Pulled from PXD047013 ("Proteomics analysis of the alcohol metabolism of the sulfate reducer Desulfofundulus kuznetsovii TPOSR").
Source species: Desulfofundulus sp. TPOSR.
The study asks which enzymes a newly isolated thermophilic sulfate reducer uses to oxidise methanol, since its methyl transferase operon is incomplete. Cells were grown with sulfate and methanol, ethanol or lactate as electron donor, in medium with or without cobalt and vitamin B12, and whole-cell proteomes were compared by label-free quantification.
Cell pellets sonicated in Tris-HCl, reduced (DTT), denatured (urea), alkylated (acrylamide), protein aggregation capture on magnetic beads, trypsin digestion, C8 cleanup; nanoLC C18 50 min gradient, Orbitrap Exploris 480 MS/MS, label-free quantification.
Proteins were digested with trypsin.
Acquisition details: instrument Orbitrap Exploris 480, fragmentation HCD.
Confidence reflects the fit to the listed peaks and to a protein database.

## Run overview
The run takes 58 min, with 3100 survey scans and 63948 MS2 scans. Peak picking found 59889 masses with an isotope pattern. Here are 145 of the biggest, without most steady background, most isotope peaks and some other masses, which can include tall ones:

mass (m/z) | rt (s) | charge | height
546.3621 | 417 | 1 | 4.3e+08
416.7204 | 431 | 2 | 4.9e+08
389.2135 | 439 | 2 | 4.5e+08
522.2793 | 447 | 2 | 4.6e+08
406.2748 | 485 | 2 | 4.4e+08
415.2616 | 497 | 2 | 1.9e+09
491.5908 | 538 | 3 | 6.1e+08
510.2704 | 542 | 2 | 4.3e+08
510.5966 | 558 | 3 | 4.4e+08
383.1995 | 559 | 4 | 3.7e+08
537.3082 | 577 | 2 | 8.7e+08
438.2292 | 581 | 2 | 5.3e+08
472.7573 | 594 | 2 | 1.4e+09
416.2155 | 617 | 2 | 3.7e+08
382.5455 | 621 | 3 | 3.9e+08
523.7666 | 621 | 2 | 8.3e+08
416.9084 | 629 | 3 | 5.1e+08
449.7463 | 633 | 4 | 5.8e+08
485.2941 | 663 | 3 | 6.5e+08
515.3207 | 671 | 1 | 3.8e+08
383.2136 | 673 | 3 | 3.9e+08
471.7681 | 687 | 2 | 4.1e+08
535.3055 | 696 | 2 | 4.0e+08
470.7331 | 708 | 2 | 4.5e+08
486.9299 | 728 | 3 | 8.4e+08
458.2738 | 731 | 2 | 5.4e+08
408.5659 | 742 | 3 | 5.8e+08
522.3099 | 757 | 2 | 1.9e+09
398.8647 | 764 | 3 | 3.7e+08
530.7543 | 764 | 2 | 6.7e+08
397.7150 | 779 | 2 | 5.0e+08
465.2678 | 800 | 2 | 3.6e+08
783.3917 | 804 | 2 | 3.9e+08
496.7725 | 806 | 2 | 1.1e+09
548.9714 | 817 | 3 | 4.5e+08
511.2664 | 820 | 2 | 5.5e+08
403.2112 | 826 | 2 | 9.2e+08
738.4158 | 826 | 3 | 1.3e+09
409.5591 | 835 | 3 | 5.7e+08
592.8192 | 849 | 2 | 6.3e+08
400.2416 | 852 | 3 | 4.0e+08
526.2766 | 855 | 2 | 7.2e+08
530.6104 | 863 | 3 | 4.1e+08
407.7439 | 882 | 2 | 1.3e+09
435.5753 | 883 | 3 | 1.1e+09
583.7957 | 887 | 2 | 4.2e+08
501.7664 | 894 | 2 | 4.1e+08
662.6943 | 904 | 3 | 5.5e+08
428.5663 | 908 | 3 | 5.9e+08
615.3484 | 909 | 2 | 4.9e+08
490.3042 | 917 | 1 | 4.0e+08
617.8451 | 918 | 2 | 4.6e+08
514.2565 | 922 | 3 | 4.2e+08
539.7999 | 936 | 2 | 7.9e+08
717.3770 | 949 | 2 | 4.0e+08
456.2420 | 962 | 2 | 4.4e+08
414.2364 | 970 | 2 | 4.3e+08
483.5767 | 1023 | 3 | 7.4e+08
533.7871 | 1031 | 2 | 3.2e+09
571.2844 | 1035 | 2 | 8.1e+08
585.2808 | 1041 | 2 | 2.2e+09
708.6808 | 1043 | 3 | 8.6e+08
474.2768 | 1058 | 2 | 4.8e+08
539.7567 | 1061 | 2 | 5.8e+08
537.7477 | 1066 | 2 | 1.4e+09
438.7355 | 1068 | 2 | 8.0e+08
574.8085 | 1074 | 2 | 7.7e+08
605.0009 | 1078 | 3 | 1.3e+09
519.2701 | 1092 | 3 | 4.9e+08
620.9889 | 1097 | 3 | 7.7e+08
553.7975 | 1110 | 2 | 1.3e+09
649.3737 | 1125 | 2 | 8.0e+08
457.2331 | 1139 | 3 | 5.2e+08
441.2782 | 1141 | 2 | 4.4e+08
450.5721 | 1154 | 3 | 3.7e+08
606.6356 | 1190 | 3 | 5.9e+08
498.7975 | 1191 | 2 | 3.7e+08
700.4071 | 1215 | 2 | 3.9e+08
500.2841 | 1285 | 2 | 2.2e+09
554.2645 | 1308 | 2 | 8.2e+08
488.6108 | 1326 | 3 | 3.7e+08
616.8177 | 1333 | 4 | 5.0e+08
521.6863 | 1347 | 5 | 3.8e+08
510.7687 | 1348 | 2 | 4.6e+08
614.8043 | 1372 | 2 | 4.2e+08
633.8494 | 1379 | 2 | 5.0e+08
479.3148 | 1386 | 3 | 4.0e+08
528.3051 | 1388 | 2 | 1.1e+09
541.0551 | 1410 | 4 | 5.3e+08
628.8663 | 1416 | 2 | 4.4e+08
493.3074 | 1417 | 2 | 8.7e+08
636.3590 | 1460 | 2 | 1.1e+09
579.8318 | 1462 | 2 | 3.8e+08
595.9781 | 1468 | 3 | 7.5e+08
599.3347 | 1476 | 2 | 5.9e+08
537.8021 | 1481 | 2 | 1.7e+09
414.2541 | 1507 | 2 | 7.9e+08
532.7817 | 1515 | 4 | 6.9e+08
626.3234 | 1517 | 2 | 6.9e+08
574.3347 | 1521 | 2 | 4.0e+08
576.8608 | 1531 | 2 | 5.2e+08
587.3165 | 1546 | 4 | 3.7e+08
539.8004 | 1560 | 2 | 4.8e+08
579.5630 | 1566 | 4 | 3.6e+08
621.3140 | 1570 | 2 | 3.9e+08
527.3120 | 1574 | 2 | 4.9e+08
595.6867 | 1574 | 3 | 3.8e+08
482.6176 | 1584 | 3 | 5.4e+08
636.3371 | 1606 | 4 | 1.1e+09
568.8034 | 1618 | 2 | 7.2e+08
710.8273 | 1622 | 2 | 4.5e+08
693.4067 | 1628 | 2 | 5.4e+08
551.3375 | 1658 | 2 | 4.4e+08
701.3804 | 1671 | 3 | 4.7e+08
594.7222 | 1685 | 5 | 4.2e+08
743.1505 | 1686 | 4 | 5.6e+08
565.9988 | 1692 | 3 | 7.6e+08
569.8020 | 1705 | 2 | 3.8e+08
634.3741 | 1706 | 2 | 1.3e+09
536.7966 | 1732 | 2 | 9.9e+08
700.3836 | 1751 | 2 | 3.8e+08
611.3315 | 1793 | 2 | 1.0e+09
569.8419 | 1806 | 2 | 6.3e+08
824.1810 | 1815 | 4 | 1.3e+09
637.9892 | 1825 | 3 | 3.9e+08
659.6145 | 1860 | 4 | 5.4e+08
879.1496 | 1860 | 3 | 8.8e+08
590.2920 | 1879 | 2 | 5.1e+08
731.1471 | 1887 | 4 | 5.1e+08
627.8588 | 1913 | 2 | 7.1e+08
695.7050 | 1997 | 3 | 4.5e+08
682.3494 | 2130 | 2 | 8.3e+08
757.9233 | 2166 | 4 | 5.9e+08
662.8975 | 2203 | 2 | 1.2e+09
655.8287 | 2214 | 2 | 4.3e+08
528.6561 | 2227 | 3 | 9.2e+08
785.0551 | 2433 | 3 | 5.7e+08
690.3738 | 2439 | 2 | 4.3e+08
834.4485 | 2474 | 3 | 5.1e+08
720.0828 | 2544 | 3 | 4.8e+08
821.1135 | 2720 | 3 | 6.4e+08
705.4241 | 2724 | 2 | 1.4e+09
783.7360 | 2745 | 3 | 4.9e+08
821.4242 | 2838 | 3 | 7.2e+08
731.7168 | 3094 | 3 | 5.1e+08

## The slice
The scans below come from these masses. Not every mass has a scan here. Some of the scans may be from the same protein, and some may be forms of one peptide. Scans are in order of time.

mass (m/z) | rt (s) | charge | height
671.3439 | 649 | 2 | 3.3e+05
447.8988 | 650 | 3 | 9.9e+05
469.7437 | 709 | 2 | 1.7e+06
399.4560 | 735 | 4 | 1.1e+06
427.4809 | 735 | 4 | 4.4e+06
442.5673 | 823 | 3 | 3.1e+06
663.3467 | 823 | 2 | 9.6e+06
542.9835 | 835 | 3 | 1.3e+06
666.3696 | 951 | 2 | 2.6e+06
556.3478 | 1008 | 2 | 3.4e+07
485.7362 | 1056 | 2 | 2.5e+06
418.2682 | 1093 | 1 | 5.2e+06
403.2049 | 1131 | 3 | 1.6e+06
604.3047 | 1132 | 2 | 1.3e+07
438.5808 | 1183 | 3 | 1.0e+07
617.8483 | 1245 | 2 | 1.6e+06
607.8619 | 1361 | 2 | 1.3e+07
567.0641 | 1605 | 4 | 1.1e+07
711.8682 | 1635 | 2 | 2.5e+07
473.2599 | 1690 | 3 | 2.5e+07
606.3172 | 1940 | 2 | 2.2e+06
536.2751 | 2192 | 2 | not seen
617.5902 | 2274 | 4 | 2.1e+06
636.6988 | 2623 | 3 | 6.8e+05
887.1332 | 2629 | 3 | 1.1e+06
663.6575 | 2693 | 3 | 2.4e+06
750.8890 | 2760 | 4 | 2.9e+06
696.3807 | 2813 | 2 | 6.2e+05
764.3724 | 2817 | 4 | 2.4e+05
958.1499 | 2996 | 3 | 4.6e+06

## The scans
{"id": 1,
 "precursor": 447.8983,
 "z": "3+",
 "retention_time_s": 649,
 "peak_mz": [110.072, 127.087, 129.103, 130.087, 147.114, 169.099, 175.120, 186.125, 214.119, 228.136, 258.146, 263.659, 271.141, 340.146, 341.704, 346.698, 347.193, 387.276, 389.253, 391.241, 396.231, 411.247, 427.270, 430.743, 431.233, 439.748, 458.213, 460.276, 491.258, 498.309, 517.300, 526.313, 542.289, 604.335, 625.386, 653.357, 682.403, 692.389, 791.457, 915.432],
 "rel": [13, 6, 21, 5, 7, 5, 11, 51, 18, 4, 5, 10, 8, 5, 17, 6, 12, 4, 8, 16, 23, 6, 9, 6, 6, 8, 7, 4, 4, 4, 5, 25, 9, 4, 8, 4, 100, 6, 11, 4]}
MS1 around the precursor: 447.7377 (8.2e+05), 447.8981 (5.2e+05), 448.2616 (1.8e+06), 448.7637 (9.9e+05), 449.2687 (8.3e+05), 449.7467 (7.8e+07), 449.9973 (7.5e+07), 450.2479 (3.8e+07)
Possible sequences:
  KAGVAPEM[Oxidation]MVHR | 85%
Peak annotations:
* 110.072 = imm(H)
* 175.120 = y1
* 427.270 = b5
* 542.289 = y4
* 458.213 = y7++
* 411.247 = y3
* 915.432 = y7
* 653.357 = b7

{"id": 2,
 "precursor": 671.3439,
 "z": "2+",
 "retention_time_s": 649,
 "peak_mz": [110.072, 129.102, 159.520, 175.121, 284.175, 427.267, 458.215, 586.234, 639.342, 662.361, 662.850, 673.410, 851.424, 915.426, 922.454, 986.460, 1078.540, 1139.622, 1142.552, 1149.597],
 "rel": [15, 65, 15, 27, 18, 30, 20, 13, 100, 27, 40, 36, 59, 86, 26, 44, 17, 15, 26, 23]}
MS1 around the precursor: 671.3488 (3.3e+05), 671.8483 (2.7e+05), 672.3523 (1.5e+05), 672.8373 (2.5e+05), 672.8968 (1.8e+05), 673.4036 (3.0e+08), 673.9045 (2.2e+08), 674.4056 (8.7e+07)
Possible sequences:
  KAGVAPEMM[Oxidation]VHR | 45%
  KAGVAPEM[Oxidation]MVHR | 45%
These differ only in where the modification sits.
Peak annotations (top candidate):
* 639.342 = p-CH4SO++
* 915.426 = y7
* 851.424 = y7-CH4SO
* 986.460 = y8
* 427.267 = b5
* 175.121 = y1
* 1142.552 = y10
* 1149.597 = y11-CH4SO
* 458.215 = y7++
* 110.072 = imm(H)

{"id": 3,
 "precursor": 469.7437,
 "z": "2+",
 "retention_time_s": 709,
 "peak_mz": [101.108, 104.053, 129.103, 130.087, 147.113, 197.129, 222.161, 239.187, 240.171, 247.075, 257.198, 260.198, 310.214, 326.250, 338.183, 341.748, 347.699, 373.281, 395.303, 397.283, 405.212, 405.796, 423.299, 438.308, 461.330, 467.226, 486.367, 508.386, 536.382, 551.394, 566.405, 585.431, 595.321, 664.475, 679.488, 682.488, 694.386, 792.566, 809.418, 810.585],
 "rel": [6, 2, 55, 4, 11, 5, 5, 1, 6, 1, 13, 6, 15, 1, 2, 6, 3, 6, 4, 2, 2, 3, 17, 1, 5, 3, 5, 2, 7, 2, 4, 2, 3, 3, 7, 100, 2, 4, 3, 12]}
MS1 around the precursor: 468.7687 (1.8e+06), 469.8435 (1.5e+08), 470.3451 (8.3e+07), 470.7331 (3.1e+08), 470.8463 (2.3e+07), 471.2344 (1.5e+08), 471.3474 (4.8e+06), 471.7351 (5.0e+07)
Possible sequences: not identified
Part of the spectrum fits: KKPVIILK [z=2] - y1 147.113, b2 257.198, y2 260.198, y3 373.281, y4 486.367, b5 566.405, y5 585.431, b6 679.488, y6 682.488, b7 792.566, y7 810.585

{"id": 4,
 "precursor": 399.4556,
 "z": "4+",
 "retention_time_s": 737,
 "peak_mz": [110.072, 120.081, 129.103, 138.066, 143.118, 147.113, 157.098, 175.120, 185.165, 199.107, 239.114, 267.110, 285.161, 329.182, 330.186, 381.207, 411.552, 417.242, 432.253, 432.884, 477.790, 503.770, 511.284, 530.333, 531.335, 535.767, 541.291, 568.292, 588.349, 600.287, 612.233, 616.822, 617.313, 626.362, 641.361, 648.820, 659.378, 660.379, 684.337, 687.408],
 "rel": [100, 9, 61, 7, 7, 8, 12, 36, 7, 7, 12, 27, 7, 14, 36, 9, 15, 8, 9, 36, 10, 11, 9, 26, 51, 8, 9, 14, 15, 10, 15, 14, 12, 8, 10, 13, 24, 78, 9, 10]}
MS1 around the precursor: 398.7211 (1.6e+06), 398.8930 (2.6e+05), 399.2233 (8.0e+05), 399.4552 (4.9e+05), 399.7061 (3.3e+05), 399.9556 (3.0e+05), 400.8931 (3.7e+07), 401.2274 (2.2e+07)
Possible sequences:
  AGVAPEMM[Oxidation]VHRGPAR | 50%
  AGVAPEM[Oxidation]MVHRGPAR | 40%
These differ only in where the modification sits.
Peak annotations (top candidate):
* 110.072 = imm(H)
* 175.120 = y1
* 432.884 = y11+++
* 616.822 = y11-CH4SO++
* 568.292 = y10-CH4SO++
* 648.820 = y11++
* 503.770 = y9-CH4SO++
* 600.287 = y10++
* 684.337 = y12++
* 535.767 = y9++

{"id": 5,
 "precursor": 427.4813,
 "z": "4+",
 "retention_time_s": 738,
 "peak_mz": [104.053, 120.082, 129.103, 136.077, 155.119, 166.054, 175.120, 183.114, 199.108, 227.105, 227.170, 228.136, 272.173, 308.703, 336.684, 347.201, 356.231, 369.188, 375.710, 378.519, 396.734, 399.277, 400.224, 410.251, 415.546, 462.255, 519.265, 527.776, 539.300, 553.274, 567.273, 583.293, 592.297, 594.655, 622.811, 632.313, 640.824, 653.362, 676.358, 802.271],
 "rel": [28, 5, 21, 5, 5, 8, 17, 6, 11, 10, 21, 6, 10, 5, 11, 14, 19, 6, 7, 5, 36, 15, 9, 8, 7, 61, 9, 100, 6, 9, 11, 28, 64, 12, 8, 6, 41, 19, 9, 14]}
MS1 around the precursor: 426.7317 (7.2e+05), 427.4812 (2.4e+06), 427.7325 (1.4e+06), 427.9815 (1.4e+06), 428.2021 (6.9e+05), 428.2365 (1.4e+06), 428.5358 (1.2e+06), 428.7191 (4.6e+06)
Compared with scan 1, this peptide measures about 365.22 Da heavier. Shared peaks include that scan's b7 and y1. Shifted by that mass, divided by the ion's charge: that scan's y7++ to 640.824 (y11++ here).
Possible sequences:
  KAGVAPEMMVHRGPAR | 99%
Peak annotations:
* 527.776 = y9++
* 592.297 = y10++
* 462.255 = y8++
* 640.824 = y11++
* 396.734 = y7++
* 104.053 = imm(M)
* 583.293 = y10-H2O++
* 356.231 = b4
* 653.362 = b7
* 175.120 = y1
* 347.201 = y6++
* 199.108 = int PE-CO
* 227.105 = int PE
* 519.265 = y9-NH3++
* 183.114 = b2-NH3
* 228.136 = int AGV
* 632.313 = y11-NH3++

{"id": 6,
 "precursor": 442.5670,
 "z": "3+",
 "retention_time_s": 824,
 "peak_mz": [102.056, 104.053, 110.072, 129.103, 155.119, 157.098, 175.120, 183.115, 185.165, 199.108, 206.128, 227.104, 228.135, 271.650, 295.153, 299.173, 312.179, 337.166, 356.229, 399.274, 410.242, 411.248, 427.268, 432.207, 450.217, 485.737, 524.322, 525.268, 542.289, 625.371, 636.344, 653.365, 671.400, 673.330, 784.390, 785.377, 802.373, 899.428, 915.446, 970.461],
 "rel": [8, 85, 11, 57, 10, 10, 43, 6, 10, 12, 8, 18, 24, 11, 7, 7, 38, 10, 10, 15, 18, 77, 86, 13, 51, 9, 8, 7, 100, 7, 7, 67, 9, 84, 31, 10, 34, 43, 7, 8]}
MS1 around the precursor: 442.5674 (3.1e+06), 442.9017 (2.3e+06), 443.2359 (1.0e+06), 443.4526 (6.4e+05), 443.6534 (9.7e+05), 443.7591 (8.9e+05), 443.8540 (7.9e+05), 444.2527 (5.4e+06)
Compared with scan 1, the neutral mass is about 15.99 Da lighter. The peaks in common include that scan's b5, b7, y1, y3 and y4. Moved by the same mass, divided by the ion's charge: scan 1's y7 to 899.428, y7++ to 450.217.
Possible sequences:
  KAGVAPEMMVHR | 99%
Peak annotations:
* 542.289 = y4
* 427.268 = b5
* 104.053 = imm(M)
* 673.330 = y5
* 411.248 = y3
* 653.365 = b7
* 129.103 = int GV-CO
* 450.217 = y7++
* 899.428 = y7
* 175.120 = y1
* 312.179 = y2
* 802.373 = y6
* 228.135 = int AGV
* 227.104 = int PE
* 410.242 = b5-NH3
* 399.274 = a5
* 199.108 = int PE-CO
* 271.650 = y4++
* 110.072 = imm(H)
* 157.098 = int GV
* 337.166 = y5++
* 356.229 = b4
* 485.737 = y8++
* 102.056 = imm(E)
* 970.461 = y8
* 524.322 = b6
* 206.128 = y3++
* 295.153 = y2-NH3
* 636.344 = b7-NH3
* 299.173 = int AGVA
* 525.268 = y4-NH3
* 625.371 = a7
* 915.446 = b9
* 183.115 = b2-NH3

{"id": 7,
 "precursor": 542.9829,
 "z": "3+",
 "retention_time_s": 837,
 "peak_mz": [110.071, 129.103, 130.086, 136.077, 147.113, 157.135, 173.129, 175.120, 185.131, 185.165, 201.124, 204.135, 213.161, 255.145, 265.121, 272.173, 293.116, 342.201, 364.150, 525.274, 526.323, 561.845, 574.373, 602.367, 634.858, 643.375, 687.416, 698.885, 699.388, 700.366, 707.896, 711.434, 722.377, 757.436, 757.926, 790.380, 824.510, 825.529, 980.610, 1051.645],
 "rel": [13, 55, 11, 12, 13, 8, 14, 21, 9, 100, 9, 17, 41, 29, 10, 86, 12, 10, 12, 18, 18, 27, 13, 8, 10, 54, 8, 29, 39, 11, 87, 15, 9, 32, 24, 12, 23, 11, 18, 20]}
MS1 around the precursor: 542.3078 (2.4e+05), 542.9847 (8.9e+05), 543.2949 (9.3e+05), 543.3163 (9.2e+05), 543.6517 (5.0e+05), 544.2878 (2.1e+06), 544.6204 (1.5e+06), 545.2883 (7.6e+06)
Possible sequences:
  IVEYAAGVLHNKKGK | 99%
Peak annotations:
* 185.165 = a2
* 707.896 = y13++
* 129.103 = y1-H2O
* 643.375 = y12++
* 213.161 = b2
* 699.388 = y13-NH3++
* 757.436 = y14++
* 698.885 = y13-H2O++
* 561.845 = y11++
* 824.510 = y7
* 1051.645 = y10
* 526.323 = y10++
* 980.610 = y9
* 204.135 = y2
* 711.434 = y6
* 147.113 = y1
* 574.373 = y5
* 110.071 = imm(H)
* 364.150 = int EYA
* 136.077 = imm(Y)
* 293.116 = int EY
* 130.086 = y1-NH3
* 265.121 = int EY-CO
* 634.858 = y12-NH3++
* 342.201 = b3

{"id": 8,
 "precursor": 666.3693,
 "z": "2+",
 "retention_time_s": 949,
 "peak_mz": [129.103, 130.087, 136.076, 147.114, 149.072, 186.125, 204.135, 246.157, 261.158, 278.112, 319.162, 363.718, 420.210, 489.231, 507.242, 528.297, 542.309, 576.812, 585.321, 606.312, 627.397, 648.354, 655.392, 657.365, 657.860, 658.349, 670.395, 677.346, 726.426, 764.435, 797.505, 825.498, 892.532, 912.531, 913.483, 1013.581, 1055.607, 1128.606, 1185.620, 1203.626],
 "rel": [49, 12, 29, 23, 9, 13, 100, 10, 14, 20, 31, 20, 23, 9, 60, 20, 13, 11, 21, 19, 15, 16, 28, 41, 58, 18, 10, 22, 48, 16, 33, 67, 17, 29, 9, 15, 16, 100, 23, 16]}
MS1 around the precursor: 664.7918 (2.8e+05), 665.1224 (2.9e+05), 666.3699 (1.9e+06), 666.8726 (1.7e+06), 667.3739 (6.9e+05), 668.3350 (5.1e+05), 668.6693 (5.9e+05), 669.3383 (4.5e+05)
Possible sequences:
  RGSLQIAVSTDGK | 99%
Peak annotations:
* 204.135 = y2
* 1128.606 = b11
* 825.498 = b8
* 507.242 = y5
* 657.860 = p-NH3++
* 129.103 = y1-H2O
* 726.426 = b7
* 657.365 = p-H2O++
* 797.505 = a8
* 319.162 = y3
* 912.531 = b9
* 655.392 = b6
* 420.210 = y4
* 1185.620 = b12
* 147.114 = y1
* 677.346 = y7
* 363.718 = b7++
* 606.312 = y6
* 627.397 = a6
* 1013.581 = b10
* 542.309 = b5
* 186.125 = y2-H2O
* 130.087 = y1-NH3
* 489.231 = y5-H2O

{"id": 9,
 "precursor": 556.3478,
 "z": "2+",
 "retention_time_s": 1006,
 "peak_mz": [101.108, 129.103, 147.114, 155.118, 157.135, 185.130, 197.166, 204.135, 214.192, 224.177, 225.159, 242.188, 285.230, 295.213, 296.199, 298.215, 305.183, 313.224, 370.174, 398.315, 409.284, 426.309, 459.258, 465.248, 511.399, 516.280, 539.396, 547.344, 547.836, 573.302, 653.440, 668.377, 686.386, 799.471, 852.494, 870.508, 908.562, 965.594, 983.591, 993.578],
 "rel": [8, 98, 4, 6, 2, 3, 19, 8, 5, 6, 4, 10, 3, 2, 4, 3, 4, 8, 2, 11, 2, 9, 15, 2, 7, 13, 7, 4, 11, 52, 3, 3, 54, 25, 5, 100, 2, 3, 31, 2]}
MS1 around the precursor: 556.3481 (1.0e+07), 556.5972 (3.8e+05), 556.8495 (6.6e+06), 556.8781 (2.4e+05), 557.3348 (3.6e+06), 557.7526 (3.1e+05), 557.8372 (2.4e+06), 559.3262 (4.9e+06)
Possible sequences:
  KIAILGGPGTGK | 99%
Peak annotations:
* 870.508 = y10
* 129.103 = y1-H2O
* 686.386 = y8
* 573.302 = y7
* 983.591 = y11
* 799.471 = y9
* 459.258 = y5
* 516.280 = y6
* 547.836 = p-NH3++
* 398.315 = a4
* 242.188 = b2
* 426.309 = b4
* 313.224 = b3
* 101.108 = a1
* 204.135 = y2
* 539.396 = b5
* 511.399 = a5
* 224.177 = b2-H2O
* 214.192 = a2
* 852.494 = y10-H2O
* 547.344 = p-H2O++
* 305.183 = y3
* 147.114 = y1
* 296.199 = b3-NH3
* 225.159 = b2-NH3
* 285.230 = a3
* 653.440 = b7
* 668.377 = y8-H2O
* 185.130 = int IA
* 298.215 = int IAI
* 409.284 = b4-NH3
* 295.213 = b3-H2O
* 908.562 = b10
* 157.135 = int IA-CO

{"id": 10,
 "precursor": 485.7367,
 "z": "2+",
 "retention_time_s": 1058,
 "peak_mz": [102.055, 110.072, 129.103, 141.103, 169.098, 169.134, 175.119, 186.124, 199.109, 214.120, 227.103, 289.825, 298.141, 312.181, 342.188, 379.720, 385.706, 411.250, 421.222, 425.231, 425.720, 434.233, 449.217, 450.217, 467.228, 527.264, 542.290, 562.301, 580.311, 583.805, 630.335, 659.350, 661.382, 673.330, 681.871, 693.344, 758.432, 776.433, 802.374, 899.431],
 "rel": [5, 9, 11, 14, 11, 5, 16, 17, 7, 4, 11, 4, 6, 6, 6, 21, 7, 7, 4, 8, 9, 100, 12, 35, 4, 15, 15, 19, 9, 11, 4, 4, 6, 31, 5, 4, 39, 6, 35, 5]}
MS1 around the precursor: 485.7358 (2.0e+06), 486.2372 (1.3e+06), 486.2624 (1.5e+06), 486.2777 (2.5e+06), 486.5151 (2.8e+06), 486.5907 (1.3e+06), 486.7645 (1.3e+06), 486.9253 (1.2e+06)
Relative to scan 6, the neutral mass is about 355.22 Da lighter. Recurring here: that scan's y1, y2, y3, y4, y5, y6, y7 and y7++. Shifted by that mass: that scan's b6 to 169.098 (b2 here), b7 to 298.141 (b3 here).
Possible sequences:
  APEMMVHR | 99%
Peak annotations:
* 450.217 = y7++
* 802.374 = y6
* 673.330 = y5
* 175.119 = y1
* 542.290 = y4
* 141.103 = a2
* 169.098 = b2
* 110.072 = imm(H)
* 411.250 = y3
* 312.181 = y2
* 298.141 = b3
* 899.431 = y7
* 102.055 = imm(E)

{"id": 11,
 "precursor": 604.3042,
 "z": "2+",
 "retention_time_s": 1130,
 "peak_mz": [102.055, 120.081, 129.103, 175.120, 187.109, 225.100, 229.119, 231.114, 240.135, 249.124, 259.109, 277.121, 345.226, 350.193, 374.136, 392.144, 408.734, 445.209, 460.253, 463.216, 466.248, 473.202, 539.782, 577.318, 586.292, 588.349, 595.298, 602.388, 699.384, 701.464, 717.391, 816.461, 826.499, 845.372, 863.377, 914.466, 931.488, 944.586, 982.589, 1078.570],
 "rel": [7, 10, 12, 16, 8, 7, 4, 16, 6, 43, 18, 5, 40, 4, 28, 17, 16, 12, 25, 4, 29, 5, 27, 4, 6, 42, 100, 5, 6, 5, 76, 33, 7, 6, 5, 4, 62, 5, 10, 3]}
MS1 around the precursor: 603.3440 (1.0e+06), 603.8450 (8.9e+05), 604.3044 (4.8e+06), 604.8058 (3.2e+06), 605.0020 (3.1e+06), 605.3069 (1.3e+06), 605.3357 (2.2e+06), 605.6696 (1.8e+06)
Possible sequences:
  EFDVEKDGIR | 99%
Peak annotations:
* 595.298 = p-H2O++
* 717.391 = y6
* 931.488 = y8
* 249.124 = a2
* 588.349 = y5
* 345.226 = y3
* 816.461 = y7
* 466.248 = y8++
* 374.136 = b3-H2O
* 539.782 = y9++
* 460.253 = y4
* 259.109 = b2-H2O
* 392.144 = b3
* 175.120 = y1
* 408.734 = y7++
* 120.081 = imm(F)
* 102.055 = a1
* 699.384 = y6-H2O
* 845.372 = b7-H2O
* 473.202 = b4-H2O
* 277.121 = b2
* 863.377 = b7
* 914.466 = y8-NH3
* 350.193 = y6-H2O++
* 229.119 = int VE

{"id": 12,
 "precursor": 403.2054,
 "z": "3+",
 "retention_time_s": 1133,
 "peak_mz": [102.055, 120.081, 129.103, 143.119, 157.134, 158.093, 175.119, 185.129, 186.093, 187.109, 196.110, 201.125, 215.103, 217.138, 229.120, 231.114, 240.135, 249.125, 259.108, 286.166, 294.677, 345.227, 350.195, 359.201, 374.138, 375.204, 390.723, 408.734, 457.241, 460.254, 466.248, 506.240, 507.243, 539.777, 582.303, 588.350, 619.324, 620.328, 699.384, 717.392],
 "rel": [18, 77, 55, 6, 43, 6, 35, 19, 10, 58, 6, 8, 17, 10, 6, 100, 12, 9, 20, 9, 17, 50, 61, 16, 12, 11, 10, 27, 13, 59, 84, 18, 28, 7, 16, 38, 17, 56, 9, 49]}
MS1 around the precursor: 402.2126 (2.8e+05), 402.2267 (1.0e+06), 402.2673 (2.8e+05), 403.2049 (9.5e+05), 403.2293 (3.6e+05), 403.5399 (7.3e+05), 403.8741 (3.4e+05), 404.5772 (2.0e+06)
Same neutral mass as scan 11, at another charge and at about the same time. Shared peaks include scan 11's y1, y3, y4, y5, y6, y7++, y8++ and y9++.
Possible sequences:
  EFDVEKDGIR | 99%
Peak annotations:
* 466.248 = y8++
* 120.081 = imm(F)
* 350.195 = y6-H2O++
* 460.254 = y4
* 187.109 = int DV-CO
* 345.227 = y3
* 717.392 = y6
* 588.350 = y5
* 175.119 = y1
* 408.734 = y7++
* 259.108 = b2-H2O
* 102.055 = a1
* 215.103 = int DV
* 294.677 = y5++
* 359.201 = y6++
* 457.241 = y8-H2O++
* 374.138 = b3-H2O
* 249.125 = a2
* 286.166 = y5-NH3++
* 699.384 = y6-H2O
* 201.125 = int VE-CO
* 539.777 = y9++
* 229.120 = int VE
* 158.093 = y1-NH3

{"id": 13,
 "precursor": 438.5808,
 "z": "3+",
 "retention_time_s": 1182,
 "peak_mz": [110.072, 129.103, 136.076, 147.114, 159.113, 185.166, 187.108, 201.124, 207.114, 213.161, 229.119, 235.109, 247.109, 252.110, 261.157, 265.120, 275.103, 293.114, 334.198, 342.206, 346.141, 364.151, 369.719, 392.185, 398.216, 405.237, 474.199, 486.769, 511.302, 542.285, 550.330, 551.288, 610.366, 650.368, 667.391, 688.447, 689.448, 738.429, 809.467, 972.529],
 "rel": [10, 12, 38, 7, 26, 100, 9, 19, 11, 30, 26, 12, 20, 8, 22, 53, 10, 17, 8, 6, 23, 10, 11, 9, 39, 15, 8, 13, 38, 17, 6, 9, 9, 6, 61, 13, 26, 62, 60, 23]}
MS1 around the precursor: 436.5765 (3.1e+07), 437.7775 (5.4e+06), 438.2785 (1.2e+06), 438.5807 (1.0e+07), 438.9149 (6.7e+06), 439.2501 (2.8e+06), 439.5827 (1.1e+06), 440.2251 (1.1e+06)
Against scan 7, this peptide measures about 313.21 Da lighter. Shared peaks include scan 7's b2, b3 and y1. Shifted by that mass, divided by the ion's charge: scan 7's y7 to 511.302 (y4 here), y9 to 667.391 (y6 here), y10 to 738.429 (y7 here), y10++ to 369.719 (y7++ here), y11++ to 405.237 (y8++ here).
Possible sequences:
  IVEYAAGVLHNK | 99%
Peak annotations:
* 185.166 = a2
* 738.429 = y7
* 667.391 = y6
* 809.467 = y8
* 265.120 = int EY-CO
* 398.216 = y3
* 511.302 = y4
* 136.076 = imm(Y)
* 213.161 = b2
* 229.119 = int VE
* 972.529 = y9
* 346.141 = int EYA-H2O
* 261.157 = y2
* 201.124 = int VE-CO
* 293.114 = int EY
* 542.285 = y10-H2O++
* 405.237 = y8++
* 486.769 = y9++
* 235.109 = int YA
* 129.103 = y1-H2O
* 207.114 = int YA-CO
* 369.719 = y7++
* 110.072 = imm(H)
* 364.151 = int EYA
* 275.103 = int EY-H2O
* 610.366 = y5
* 392.185 = int VEY
* 551.288 = y10++
* 334.198 = y6++
* 252.110 = int HN
* 147.114 = y1
* 650.368 = y6-NH3
* 342.206 = b3

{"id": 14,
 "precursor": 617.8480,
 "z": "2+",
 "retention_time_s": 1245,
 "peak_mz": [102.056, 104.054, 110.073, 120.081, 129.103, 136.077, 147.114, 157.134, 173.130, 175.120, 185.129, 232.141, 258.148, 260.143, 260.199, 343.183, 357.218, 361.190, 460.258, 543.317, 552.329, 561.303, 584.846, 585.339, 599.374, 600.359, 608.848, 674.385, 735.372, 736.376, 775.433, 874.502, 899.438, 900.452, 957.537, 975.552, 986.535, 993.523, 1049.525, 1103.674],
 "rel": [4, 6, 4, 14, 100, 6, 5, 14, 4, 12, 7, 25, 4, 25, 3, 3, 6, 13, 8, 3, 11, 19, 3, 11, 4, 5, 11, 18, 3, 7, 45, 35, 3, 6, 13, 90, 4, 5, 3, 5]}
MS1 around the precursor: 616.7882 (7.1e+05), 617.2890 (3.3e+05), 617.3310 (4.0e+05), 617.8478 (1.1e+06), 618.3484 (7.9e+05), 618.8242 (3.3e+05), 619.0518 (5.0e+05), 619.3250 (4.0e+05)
Possible sequences:
  MKTVTLTIDGR | 90%
  MKTVTITIDGR | 5%
The sequence fits with Ile and with Leu.
Peak annotations (top candidate):
* 975.552 = y9
* 775.433 = b7
* 874.502 = y8
* 260.143 = b2
* 232.141 = y2
* 561.303 = b5
* 674.385 = b6
* 957.537 = y9-H2O
* 361.190 = b3
* 175.120 = y1
* 552.329 = y10++
* 608.848 = p-H2O++
* 460.258 = b4
* 104.054 = imm(M)
* 986.535 = b9-NH3
* 343.183 = b3-H2O
* 543.317 = y10-H2O++

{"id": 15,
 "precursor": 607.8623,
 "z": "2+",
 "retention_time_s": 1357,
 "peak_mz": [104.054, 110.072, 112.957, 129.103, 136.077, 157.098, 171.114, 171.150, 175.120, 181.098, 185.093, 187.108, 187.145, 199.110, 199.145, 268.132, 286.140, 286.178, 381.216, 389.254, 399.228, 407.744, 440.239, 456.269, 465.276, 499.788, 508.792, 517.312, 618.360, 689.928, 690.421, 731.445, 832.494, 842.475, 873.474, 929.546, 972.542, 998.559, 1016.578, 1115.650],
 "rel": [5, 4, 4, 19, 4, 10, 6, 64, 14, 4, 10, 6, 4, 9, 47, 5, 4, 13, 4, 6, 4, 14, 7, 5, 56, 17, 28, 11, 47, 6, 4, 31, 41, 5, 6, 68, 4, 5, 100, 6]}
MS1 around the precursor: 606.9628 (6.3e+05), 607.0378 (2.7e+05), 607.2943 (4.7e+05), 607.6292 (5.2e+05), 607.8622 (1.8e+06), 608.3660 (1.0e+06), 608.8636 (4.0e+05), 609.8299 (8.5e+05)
Possible sequences:
  VVSPTLTQTLR | 99%
Peak annotations:
* 1016.578 = y9
* 929.546 = y8
* 171.150 = a2
* 465.276 = y8++
* 618.360 = y5
* 199.145 = b2
* 832.494 = y7
* 731.445 = y6
* 508.792 = y9++
* 499.788 = y9-H2O++
* 407.744 = y7-H2O++
* 175.120 = y1
* 286.178 = b3
* 517.312 = y4
* 185.093 = int SP
* 157.098 = int SP-CO
* 199.110 = int PT
* 171.114 = int PT-CO
* 187.108 = int VS
* 389.254 = y3
* 1115.650 = y10
* 268.132 = int SPT-H2O
* 456.269 = y8-H2O++
* 998.559 = y9-H2O
* 399.228 = int SPTL
* 181.098 = int PT-H2O
* 286.140 = int SPT

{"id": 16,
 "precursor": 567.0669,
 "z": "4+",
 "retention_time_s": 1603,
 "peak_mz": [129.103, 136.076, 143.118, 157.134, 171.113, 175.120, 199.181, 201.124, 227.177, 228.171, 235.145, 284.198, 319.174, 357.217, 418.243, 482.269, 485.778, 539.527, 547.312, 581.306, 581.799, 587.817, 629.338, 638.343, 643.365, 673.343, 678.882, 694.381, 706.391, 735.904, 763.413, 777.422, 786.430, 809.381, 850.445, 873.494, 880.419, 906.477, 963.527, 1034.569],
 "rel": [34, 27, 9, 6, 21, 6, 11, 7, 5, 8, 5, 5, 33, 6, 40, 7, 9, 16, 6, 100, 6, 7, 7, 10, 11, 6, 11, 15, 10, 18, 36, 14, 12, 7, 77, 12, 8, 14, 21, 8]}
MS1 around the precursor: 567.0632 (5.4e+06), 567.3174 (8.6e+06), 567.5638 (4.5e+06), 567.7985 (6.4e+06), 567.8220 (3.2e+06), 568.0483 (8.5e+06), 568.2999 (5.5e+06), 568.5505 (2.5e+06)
Possible sequences:
  VKELGGKPFLTDANTLYVGSR | 99%
Peak annotations:
* 581.306 = y5
* 418.243 = y4
* 319.174 = y3
* 136.076 = imm(Y)
* 735.904 = b14++
* 777.422 = y7-H2O
* 786.430 = b15++
* 678.882 = b13++
* 643.365 = b12++
* 228.171 = b2
* 175.120 = y1
* 357.217 = b3
Looks chimeric with: VAISGGFVEVR [z=2] - b2 171.113, b3 284.198, y6 706.391, y7 763.413, y8 850.445, y9 963.527, y10 1034.569

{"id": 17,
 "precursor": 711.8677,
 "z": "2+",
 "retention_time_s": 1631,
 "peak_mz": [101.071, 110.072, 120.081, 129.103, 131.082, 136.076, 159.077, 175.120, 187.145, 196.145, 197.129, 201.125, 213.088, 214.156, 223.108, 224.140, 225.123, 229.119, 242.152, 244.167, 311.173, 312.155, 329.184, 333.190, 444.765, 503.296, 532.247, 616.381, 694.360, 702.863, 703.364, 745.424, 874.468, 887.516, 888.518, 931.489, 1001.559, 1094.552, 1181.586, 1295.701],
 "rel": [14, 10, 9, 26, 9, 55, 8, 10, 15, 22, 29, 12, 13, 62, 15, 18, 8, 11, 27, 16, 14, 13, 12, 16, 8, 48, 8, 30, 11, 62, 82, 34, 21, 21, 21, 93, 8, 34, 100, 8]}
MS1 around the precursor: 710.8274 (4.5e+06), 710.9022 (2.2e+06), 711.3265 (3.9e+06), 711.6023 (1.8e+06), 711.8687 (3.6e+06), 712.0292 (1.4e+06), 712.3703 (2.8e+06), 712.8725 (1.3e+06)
Possible sequences:
  QLSYGEEIGLGTR | 99%
Peak annotations:
* 1181.586 = y11
* 931.489 = y9
* 703.364 = p-H2O++ isotope
* 214.156 = a2
* 702.863 = p-H2O++
* 136.076 = imm(Y)
* 503.296 = y5
* 1094.552 = y10
* 745.424 = y7
* 616.381 = y6
* 242.152 = b2
* 874.468 = y8
* 224.140 = b2-H2O
* 333.190 = y3
* 101.071 = a1
* 311.173 = b3-H2O
* 312.155 = b3-NH3
* 201.125 = int LS
* 329.184 = b3
* 175.120 = y1
* 131.082 = int GT-CO
* 532.247 = b5-NH3
* 225.123 = b2-NH3
* 159.077 = int GT

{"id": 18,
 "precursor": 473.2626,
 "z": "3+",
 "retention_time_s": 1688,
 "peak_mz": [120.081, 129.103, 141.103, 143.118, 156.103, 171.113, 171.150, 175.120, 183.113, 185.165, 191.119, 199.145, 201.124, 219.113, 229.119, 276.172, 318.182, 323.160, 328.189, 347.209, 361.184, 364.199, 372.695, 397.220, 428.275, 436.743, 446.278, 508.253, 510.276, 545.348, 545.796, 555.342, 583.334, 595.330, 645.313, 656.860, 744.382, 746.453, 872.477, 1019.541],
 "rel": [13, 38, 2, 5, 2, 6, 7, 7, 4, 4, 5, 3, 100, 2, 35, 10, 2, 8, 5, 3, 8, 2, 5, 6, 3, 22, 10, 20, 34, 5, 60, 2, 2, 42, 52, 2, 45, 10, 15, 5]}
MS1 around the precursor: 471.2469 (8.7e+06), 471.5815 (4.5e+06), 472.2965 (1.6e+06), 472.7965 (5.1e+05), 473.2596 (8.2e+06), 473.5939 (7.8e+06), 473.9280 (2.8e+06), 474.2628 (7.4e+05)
Possible sequences:
  DLVAFKVHFGER | 90%
Peak annotations:
* 201.124 = a2
* 545.796 = y9++
* 645.313 = y5
* 744.382 = y6
* 595.330 = y10++
* 229.119 = b2
* 510.276 = y8++
* 436.743 = y7++
* 508.253 = y4
* 872.477 = y7
* 120.081 = imm(F)
* 276.172 = int FK
* 446.278 = int VAFK
* 323.160 = y5++
* 361.184 = y3
* 175.120 = y1
* 397.220 = y10+++
* 171.113 = int VA
* 143.118 = int VA-CO
* 191.119 = int AF-CO
* 1019.541 = y8
* 328.189 = b3
* 372.695 = y6++
* 347.209 = int AFK
* 318.182 = int VAF
* 364.199 = y9+++
* 219.113 = int AF

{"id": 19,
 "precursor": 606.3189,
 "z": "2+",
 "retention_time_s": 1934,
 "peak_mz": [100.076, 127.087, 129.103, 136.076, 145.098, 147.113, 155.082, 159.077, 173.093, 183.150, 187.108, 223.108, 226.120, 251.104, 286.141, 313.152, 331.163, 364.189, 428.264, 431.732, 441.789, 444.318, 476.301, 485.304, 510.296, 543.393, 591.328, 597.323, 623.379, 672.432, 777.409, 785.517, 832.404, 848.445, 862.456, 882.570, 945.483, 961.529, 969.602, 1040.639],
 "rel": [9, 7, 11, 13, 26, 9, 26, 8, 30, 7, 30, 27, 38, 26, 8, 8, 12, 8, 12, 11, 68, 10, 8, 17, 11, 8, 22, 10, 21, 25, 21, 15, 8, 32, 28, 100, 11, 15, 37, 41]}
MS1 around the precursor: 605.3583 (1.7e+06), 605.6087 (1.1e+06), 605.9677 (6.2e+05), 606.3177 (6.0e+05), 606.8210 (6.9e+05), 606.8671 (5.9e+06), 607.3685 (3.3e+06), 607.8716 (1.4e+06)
Possible sequences:
  SYIAWYGVPR | 99%
Peak annotations:
* 848.445 = y7
* 223.108 = a2
* 251.104 = b2
* 591.328 = y5
* 777.409 = y6
* 961.529 = y8
* 136.076 = imm(Y)
* 428.264 = y4
* 364.189 = b3
Looks chimeric with: ATASPIEVALLK [z=2] - y1 147.113, b2 173.093, b4 331.163, y4 444.318, y5 543.393, y6 672.432, y7 785.517, y8 882.570, y9 969.602, y10 1040.639

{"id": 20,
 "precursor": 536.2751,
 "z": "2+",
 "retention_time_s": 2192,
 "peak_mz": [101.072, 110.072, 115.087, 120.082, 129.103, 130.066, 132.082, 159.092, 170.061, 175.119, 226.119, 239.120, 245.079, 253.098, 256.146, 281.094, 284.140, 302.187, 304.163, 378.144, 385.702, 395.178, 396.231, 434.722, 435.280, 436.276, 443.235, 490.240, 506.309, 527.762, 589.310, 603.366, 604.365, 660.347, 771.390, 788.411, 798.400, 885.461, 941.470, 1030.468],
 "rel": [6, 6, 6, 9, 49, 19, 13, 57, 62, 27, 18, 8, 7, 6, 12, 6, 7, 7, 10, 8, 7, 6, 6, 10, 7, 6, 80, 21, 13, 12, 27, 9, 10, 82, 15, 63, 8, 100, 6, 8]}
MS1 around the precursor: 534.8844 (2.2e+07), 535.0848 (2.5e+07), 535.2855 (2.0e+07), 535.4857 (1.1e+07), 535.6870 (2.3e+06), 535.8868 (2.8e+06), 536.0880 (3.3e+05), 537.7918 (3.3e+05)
Possible sequences:
  WPQAVWER | 99%
Peak annotations:
* 885.461 = y7
* 660.347 = y5
* 443.235 = y7++
* 788.411 = y6
* 159.092 = imm(W)
* 175.119 = y1
* 589.310 = y4
* 490.240 = y3
* 226.119 = int PQ
* 771.390 = y6-NH3
* 256.146 = a2
* 527.762 = p-NH3++
* 304.163 = y2
* 434.722 = y7-NH3++
* 284.140 = b2
* 385.702 = y6-H2O++
* 101.072 = imm(Q)
* 395.178 = b3-NH3

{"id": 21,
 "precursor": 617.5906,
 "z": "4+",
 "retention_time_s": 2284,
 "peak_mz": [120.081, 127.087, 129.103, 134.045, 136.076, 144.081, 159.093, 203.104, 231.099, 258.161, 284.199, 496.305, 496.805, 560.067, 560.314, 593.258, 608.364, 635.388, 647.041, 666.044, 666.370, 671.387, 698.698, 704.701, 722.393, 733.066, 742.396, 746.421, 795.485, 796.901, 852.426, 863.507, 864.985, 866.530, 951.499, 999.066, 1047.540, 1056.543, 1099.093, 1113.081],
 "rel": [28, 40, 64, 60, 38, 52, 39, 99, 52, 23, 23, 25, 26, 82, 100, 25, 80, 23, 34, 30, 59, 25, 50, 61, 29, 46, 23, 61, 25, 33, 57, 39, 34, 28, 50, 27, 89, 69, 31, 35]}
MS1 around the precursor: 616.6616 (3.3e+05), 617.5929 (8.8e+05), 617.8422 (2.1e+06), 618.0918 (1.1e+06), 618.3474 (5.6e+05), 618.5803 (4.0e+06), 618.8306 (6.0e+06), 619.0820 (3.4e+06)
Possible sequences:
  TEPEAIQEKIVEYAAGVLHNKK | 60%
Peak annotations:
* 560.314 = y20++++ isotope
* 203.104 = a2
* 560.067 = y20++++
* 129.103 = y1-H2O
* 746.421 = y20+++
* 231.099 = b2
* 136.076 = imm(Y)
* 866.530 = y8
* 795.485 = y7

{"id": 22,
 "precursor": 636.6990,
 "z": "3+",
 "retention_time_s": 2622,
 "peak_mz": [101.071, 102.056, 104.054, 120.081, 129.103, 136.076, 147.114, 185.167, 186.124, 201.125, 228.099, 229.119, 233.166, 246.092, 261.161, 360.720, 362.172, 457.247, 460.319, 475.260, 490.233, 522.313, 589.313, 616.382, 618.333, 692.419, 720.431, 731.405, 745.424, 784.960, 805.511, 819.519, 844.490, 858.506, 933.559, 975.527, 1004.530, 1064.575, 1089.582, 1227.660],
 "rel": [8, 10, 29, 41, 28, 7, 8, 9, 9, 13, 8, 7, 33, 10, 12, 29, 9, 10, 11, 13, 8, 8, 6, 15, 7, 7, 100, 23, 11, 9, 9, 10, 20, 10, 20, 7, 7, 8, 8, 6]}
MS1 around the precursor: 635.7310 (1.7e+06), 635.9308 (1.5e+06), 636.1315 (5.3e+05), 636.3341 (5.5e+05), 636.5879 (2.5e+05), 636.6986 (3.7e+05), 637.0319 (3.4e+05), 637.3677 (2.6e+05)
Possible sequences:
  IKNFLDIMNVPYTIVK | 99%
Peak annotations:
* 720.431 = y6
* 120.081 = imm(F)
* 233.166 = int FL-CO
* 104.054 = imm(M)
* 360.720 = y6++
* 129.103 = y1-H2O
* 731.405 = b6
* 844.490 = b7
* 616.382 = b5
* 201.125 = int LD-CO
* 261.161 = int FL
* 460.319 = y4
* 246.092 = int MN
* 362.172 = int PYT
* 1089.582 = b9
* 490.233 = int NFLD
* 1064.575 = y9
* 147.114 = y1
* 136.076 = imm(Y)
* 229.119 = int LD
* 975.527 = b8

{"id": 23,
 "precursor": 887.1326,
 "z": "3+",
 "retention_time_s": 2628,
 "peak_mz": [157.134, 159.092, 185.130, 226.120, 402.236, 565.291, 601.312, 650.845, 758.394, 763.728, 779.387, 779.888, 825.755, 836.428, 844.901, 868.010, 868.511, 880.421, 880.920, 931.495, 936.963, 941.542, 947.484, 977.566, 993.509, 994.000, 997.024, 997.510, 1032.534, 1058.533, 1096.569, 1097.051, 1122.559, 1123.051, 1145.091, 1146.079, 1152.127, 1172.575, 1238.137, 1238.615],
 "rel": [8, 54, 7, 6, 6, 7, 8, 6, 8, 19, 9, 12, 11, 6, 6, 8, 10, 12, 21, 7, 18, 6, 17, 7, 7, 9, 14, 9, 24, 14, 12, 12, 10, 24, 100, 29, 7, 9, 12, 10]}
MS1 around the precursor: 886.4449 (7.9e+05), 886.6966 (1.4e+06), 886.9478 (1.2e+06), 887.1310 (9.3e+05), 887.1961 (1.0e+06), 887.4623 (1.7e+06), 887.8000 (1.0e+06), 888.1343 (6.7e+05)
Possible sequences:
  ALWPQAVWERQLSYGEEIGLGTR | 90%
Peak annotations:
* 1145.091 = y20++
* 159.092 = imm(W)
* 1032.534 = y18++
* 763.728 = y20+++
* 947.484 = y16++
* 997.024 = y17++
* 1096.569 = y19++
* 1238.137 = y21++
* 825.755 = y21+++
* 157.134 = a2
* 931.495 = y9
* 185.130 = b2
* 226.120 = int PQ

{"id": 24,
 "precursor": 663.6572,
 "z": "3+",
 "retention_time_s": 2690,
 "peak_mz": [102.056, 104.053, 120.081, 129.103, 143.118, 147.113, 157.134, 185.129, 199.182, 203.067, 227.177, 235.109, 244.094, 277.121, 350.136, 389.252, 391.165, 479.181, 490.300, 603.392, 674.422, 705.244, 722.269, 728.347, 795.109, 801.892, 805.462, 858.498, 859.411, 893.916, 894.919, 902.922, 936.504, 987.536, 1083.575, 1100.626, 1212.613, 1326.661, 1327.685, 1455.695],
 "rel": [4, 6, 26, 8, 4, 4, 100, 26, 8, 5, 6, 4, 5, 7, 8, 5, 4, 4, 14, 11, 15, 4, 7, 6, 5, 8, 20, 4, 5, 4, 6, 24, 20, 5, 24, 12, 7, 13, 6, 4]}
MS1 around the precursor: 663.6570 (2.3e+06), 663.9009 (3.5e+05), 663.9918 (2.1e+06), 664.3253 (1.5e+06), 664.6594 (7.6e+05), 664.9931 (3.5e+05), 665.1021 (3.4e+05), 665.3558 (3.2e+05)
Possible sequences:
  AISDFENEFMMALTNKK | 99%
Peak annotations:
* 157.134 = a2
* 120.081 = imm(F)
* 185.129 = b2
* 902.922 = y15++
* 1083.575 = y9
* 805.462 = y7
* 936.504 = y8
* 674.422 = y6
* 490.300 = y4
* 1326.661 = y11
* 801.892 = y13++
* 129.103 = y1-H2O
* 350.136 = int SDF
* 1212.613 = y10
* 277.121 = int FE
* 104.053 = imm(M)
* 203.067 = int SD
* 389.252 = y3
* 244.094 = int EN
* 859.411 = y14++
* 147.113 = y1
* 893.916 = y15-H2O++
* 1455.695 = y12
* 479.181 = int SDFE
* 391.165 = int FEN
* 102.056 = imm(E)

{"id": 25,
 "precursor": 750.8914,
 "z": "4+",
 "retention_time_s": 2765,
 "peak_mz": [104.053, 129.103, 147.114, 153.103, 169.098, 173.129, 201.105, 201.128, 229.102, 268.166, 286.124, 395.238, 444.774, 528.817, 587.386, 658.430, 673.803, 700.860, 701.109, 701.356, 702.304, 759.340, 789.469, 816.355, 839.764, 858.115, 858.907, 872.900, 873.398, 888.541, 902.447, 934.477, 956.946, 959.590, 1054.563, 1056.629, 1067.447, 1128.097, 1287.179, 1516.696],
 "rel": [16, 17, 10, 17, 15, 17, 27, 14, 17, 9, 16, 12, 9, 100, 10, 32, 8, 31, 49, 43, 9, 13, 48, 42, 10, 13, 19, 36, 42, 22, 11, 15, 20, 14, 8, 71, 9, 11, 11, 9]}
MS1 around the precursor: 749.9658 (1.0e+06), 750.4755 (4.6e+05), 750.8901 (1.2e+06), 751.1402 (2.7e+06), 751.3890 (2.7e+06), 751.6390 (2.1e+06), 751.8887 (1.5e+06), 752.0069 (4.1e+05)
Possible sequences:
  LAPM[Oxidation]GPFFM[Oxidation]QDLHEAGGIPAVMAQLAKK | 90%
Peak annotations:
* 528.817 = y10++
* 1056.629 = y10
* 789.469 = y7
* 658.430 = y6
* 888.541 = y8
* 129.103 = y1-H2O
* 104.053 = imm(M)
* 858.115 = y24+++
* 395.238 = y7++
* 147.114 = y1
* 587.386 = y5
* 444.774 = y8++
* 268.166 = int GIP

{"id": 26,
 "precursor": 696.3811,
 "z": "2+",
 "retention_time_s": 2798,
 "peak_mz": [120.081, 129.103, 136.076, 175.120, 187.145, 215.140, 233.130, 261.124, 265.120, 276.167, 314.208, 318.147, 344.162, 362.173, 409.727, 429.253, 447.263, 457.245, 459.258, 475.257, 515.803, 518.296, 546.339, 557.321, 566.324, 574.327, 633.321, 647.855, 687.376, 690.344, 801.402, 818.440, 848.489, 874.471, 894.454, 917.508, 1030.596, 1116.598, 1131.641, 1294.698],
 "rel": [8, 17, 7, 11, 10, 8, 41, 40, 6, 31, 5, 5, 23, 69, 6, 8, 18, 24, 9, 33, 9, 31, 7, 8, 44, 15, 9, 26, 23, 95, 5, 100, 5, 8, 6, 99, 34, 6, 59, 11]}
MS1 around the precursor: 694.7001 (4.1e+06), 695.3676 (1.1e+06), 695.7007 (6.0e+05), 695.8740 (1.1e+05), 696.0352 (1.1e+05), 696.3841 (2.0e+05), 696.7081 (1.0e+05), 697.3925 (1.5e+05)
Possible sequences:
  PYTIVKGDLETR | 99%
Peak annotations:
* 818.440 = y7
* 917.508 = y8
* 690.344 = y6
* 362.173 = b3
* 1131.641 = y10
* 566.324 = y10++
* 233.130 = a2
* 261.124 = b2
* 1030.596 = y9
* 475.257 = b4
* 518.296 = y4
* 276.167 = y2
* 647.855 = y11++
* 457.245 = b4-H2O
* 687.376 = p-H2O++
* 344.162 = b3-H2O
* 447.263 = a4
* 574.327 = b5
* 175.120 = y1
* 1294.698 = y11
* 187.145 = int TI-CO
* 515.803 = y9++
* 459.258 = y8++
* 633.321 = y5
* 874.471 = b8
* 215.140 = int TI
* 557.321 = y10-H2O++
* 136.076 = imm(Y)
* 409.727 = y7++
* 265.120 = int YT
* 1116.598 = b10
* 314.208 = int TIV

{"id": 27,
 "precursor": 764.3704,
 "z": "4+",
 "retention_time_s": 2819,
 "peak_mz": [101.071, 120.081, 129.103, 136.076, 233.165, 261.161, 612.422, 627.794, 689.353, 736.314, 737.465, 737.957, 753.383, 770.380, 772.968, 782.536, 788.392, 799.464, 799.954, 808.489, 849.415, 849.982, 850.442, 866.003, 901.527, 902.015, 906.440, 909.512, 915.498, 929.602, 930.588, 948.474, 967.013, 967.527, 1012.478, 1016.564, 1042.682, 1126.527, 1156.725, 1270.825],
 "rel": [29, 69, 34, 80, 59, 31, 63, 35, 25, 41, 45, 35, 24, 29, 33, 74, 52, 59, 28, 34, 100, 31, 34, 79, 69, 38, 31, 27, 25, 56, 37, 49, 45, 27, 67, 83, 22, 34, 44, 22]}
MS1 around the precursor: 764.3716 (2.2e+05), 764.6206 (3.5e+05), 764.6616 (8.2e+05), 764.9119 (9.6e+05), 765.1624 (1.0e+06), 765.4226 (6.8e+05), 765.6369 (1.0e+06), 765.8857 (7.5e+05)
Possible sequences: none found

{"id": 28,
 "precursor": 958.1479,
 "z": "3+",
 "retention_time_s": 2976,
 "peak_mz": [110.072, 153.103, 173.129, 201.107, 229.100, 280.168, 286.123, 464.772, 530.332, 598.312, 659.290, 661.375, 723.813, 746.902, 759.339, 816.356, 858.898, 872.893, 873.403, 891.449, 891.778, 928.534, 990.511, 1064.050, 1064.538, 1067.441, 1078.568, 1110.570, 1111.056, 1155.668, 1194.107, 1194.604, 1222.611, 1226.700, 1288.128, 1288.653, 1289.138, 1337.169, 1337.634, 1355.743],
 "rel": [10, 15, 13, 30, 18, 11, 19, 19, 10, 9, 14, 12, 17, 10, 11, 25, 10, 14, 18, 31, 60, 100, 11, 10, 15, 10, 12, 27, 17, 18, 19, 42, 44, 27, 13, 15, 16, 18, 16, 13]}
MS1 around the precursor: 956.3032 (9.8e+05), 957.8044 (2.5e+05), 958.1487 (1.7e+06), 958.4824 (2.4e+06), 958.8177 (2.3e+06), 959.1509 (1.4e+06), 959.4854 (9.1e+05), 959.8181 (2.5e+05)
Possible sequences:
  LAPM[Oxidation]GPFFM[Oxidation]QDLHEAGGIPAVMAQLAK | 85%
Peak annotations:
* 928.534 = y9
* 1222.611 = y23++
* 1194.604 = y22++ isotope
* 1226.700 = y13
* 1194.107 = y22++
* 464.772 = y9++
* 1155.668 = y12
* 1355.743 = y14
* 661.375 = y6
* 530.332 = y5
* 110.072 = imm(H)
* 746.902 = y15++

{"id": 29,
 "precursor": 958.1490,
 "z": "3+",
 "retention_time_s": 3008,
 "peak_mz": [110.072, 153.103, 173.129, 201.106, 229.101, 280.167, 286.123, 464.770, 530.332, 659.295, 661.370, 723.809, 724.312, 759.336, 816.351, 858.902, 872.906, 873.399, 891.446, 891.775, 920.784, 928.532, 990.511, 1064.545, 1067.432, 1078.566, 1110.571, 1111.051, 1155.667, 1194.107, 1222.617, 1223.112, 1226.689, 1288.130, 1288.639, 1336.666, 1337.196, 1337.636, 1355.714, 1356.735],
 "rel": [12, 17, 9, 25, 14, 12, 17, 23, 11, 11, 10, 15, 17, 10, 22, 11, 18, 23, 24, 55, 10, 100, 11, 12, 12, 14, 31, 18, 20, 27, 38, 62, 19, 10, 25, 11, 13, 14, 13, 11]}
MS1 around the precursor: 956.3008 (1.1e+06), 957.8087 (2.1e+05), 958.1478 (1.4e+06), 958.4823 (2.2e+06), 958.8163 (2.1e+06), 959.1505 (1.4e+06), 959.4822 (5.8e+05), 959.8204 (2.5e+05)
The same precursor as scan 28. The peaks in common include that scan's y6, y9, y9++, y12, y13, y14, y22++ and y23++.
Possible sequences:
  LAPM[Oxidation]GPFFM[Oxidation]QDLHEAGGIPAVMAQLAK | 90%
Peak annotations:
* 928.532 = y9
* 1223.112 = y23++ isotope
* 1222.617 = y23++
* 1194.107 = y22++
* 464.770 = y9++
* 1155.667 = y12
* 1226.689 = y13
* 1355.714 = y14
* 110.072 = imm(H)
* 530.332 = y5
* 661.370 = y6
* 759.336 = b13++

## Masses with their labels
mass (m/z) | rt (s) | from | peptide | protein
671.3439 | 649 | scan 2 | KAGVAPEMM[Oxidation]VHR (site uncertain) | ilvD
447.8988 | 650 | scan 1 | KAGVAPEM[Oxidation]MVHR | ilvD
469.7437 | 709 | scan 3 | no label | -
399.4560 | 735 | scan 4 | AGVAPEMM[Oxidation]VHRGPAR (site uncertain) | ilvD
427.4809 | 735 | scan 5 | KAGVAPEMMVHRGPAR | ilvD
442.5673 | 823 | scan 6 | KAGVAPEMMVHR | ilvD
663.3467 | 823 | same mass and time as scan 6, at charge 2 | KAGVAPEMMVHR | ilvD
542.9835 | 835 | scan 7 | IVEYAAGVLHNKKGK | Ferredoxin (A0A1M6I7X9)
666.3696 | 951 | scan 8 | RGSLQIAVSTDGK | precorrin-2 dehydrogenase (A0A1M6L6T5)
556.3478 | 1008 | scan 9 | KIAILGGPGTGK | AAA domain-containing protein (A0A1M6IJX8)
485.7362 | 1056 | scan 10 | APEMMVHR | ilvD
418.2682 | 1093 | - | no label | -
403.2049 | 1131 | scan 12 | EFDVEKDGIR | AAA domain-containing protein (A0A1M6IJX8)
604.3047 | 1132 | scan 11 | EFDVEKDGIR | AAA domain-containing protein (A0A1M6IJX8)
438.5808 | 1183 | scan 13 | IVEYAAGVLHNK | Ferredoxin (A0A1M6I7X9)
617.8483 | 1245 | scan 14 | MKTVTLTIDGR | Ferredoxin (A0A1M6G4D0)
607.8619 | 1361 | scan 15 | VVSPTLTQTLR | precorrin-2 dehydrogenase (A0A1M6L6T5)
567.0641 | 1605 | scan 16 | VKELGGKPFLTDANTLYVGSR | Ferredoxin (A0A1M6I7X9)
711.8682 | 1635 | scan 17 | QLSYGEEIGLGTR | Ferredoxin (A0A1M6I7X9)
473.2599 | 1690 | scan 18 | DLVAFKVHFGER | a variant or close relative of Ferredoxin (A0A1M6I7X9)
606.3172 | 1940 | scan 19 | SYIAWYGVPR | AAA domain-containing protein (A0A1M6IJX8)
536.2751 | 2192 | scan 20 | WPQAVWER | Ferredoxin (A0A1M6I7X9)
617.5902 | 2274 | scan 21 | TEPEAIQEKIVEYAAGVLHNKK (uncertain) | Ferredoxin (A0A1M6I7X9), if the peptide is right
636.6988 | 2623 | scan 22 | IKNFLDIMNVPYTIVK | AAA domain-containing protein (A0A1M6IJX8)
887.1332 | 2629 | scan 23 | ALWPQAVWERQLSYGEEIGLGTR | Ferredoxin (A0A1M6I7X9)
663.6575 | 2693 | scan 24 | AISDFENEFMMALTNKK | coaD
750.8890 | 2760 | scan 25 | LAPM[Oxidation]GPFFM[Oxidation]QDLHEAGGIPAVMAQLAKK | ilvD
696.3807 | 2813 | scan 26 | PYTIVKGDLETR | AAA domain-containing protein (A0A1M6IJX8)
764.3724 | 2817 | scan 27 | no label | -
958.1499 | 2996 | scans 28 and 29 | LAPM[Oxidation]GPFFM[Oxidation]QDLHEAGGIPAVMAQLAK | ilvD

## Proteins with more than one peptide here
- Scans 1, 2, 4, 5, 6, 10, 25, 28 and 29: 6 peptides of Dihydroxy-acid dehydratase (ilvD, A0A6N7INU7, Desulfofundulus thermobenzoicus). These scans cover residues 303-330 and 389-404 of its 552 residues.
- Scans 7, 13, 16, 17, 18, 20 and 23: 7 peptides of Ferredoxin (SAMN02745219_02238, A0A1M6I7X9, Desulfofundulus thermosubterraneus) or of its close relatives. Scan 21 may belong here too.
- Scans 8 and 15: 2 peptides of precorrin-2 dehydrogenase (SAMN02745219_03065, A0A1M6L6T5, Desulfofundulus thermosubterraneus). These scans cover residues 41-51 and 120-132 of its 215 residues.
- Scans 9, 11, 12, 19, 22 and 26: 5 peptides of AAA domain-containing protein (SAMN02745219_02353, A0A1M6IJX8, Desulfofundulus thermosubterraneus). These scans cover residues 9-20, 47-56, 131-140 and 154-175 of its 209 residues.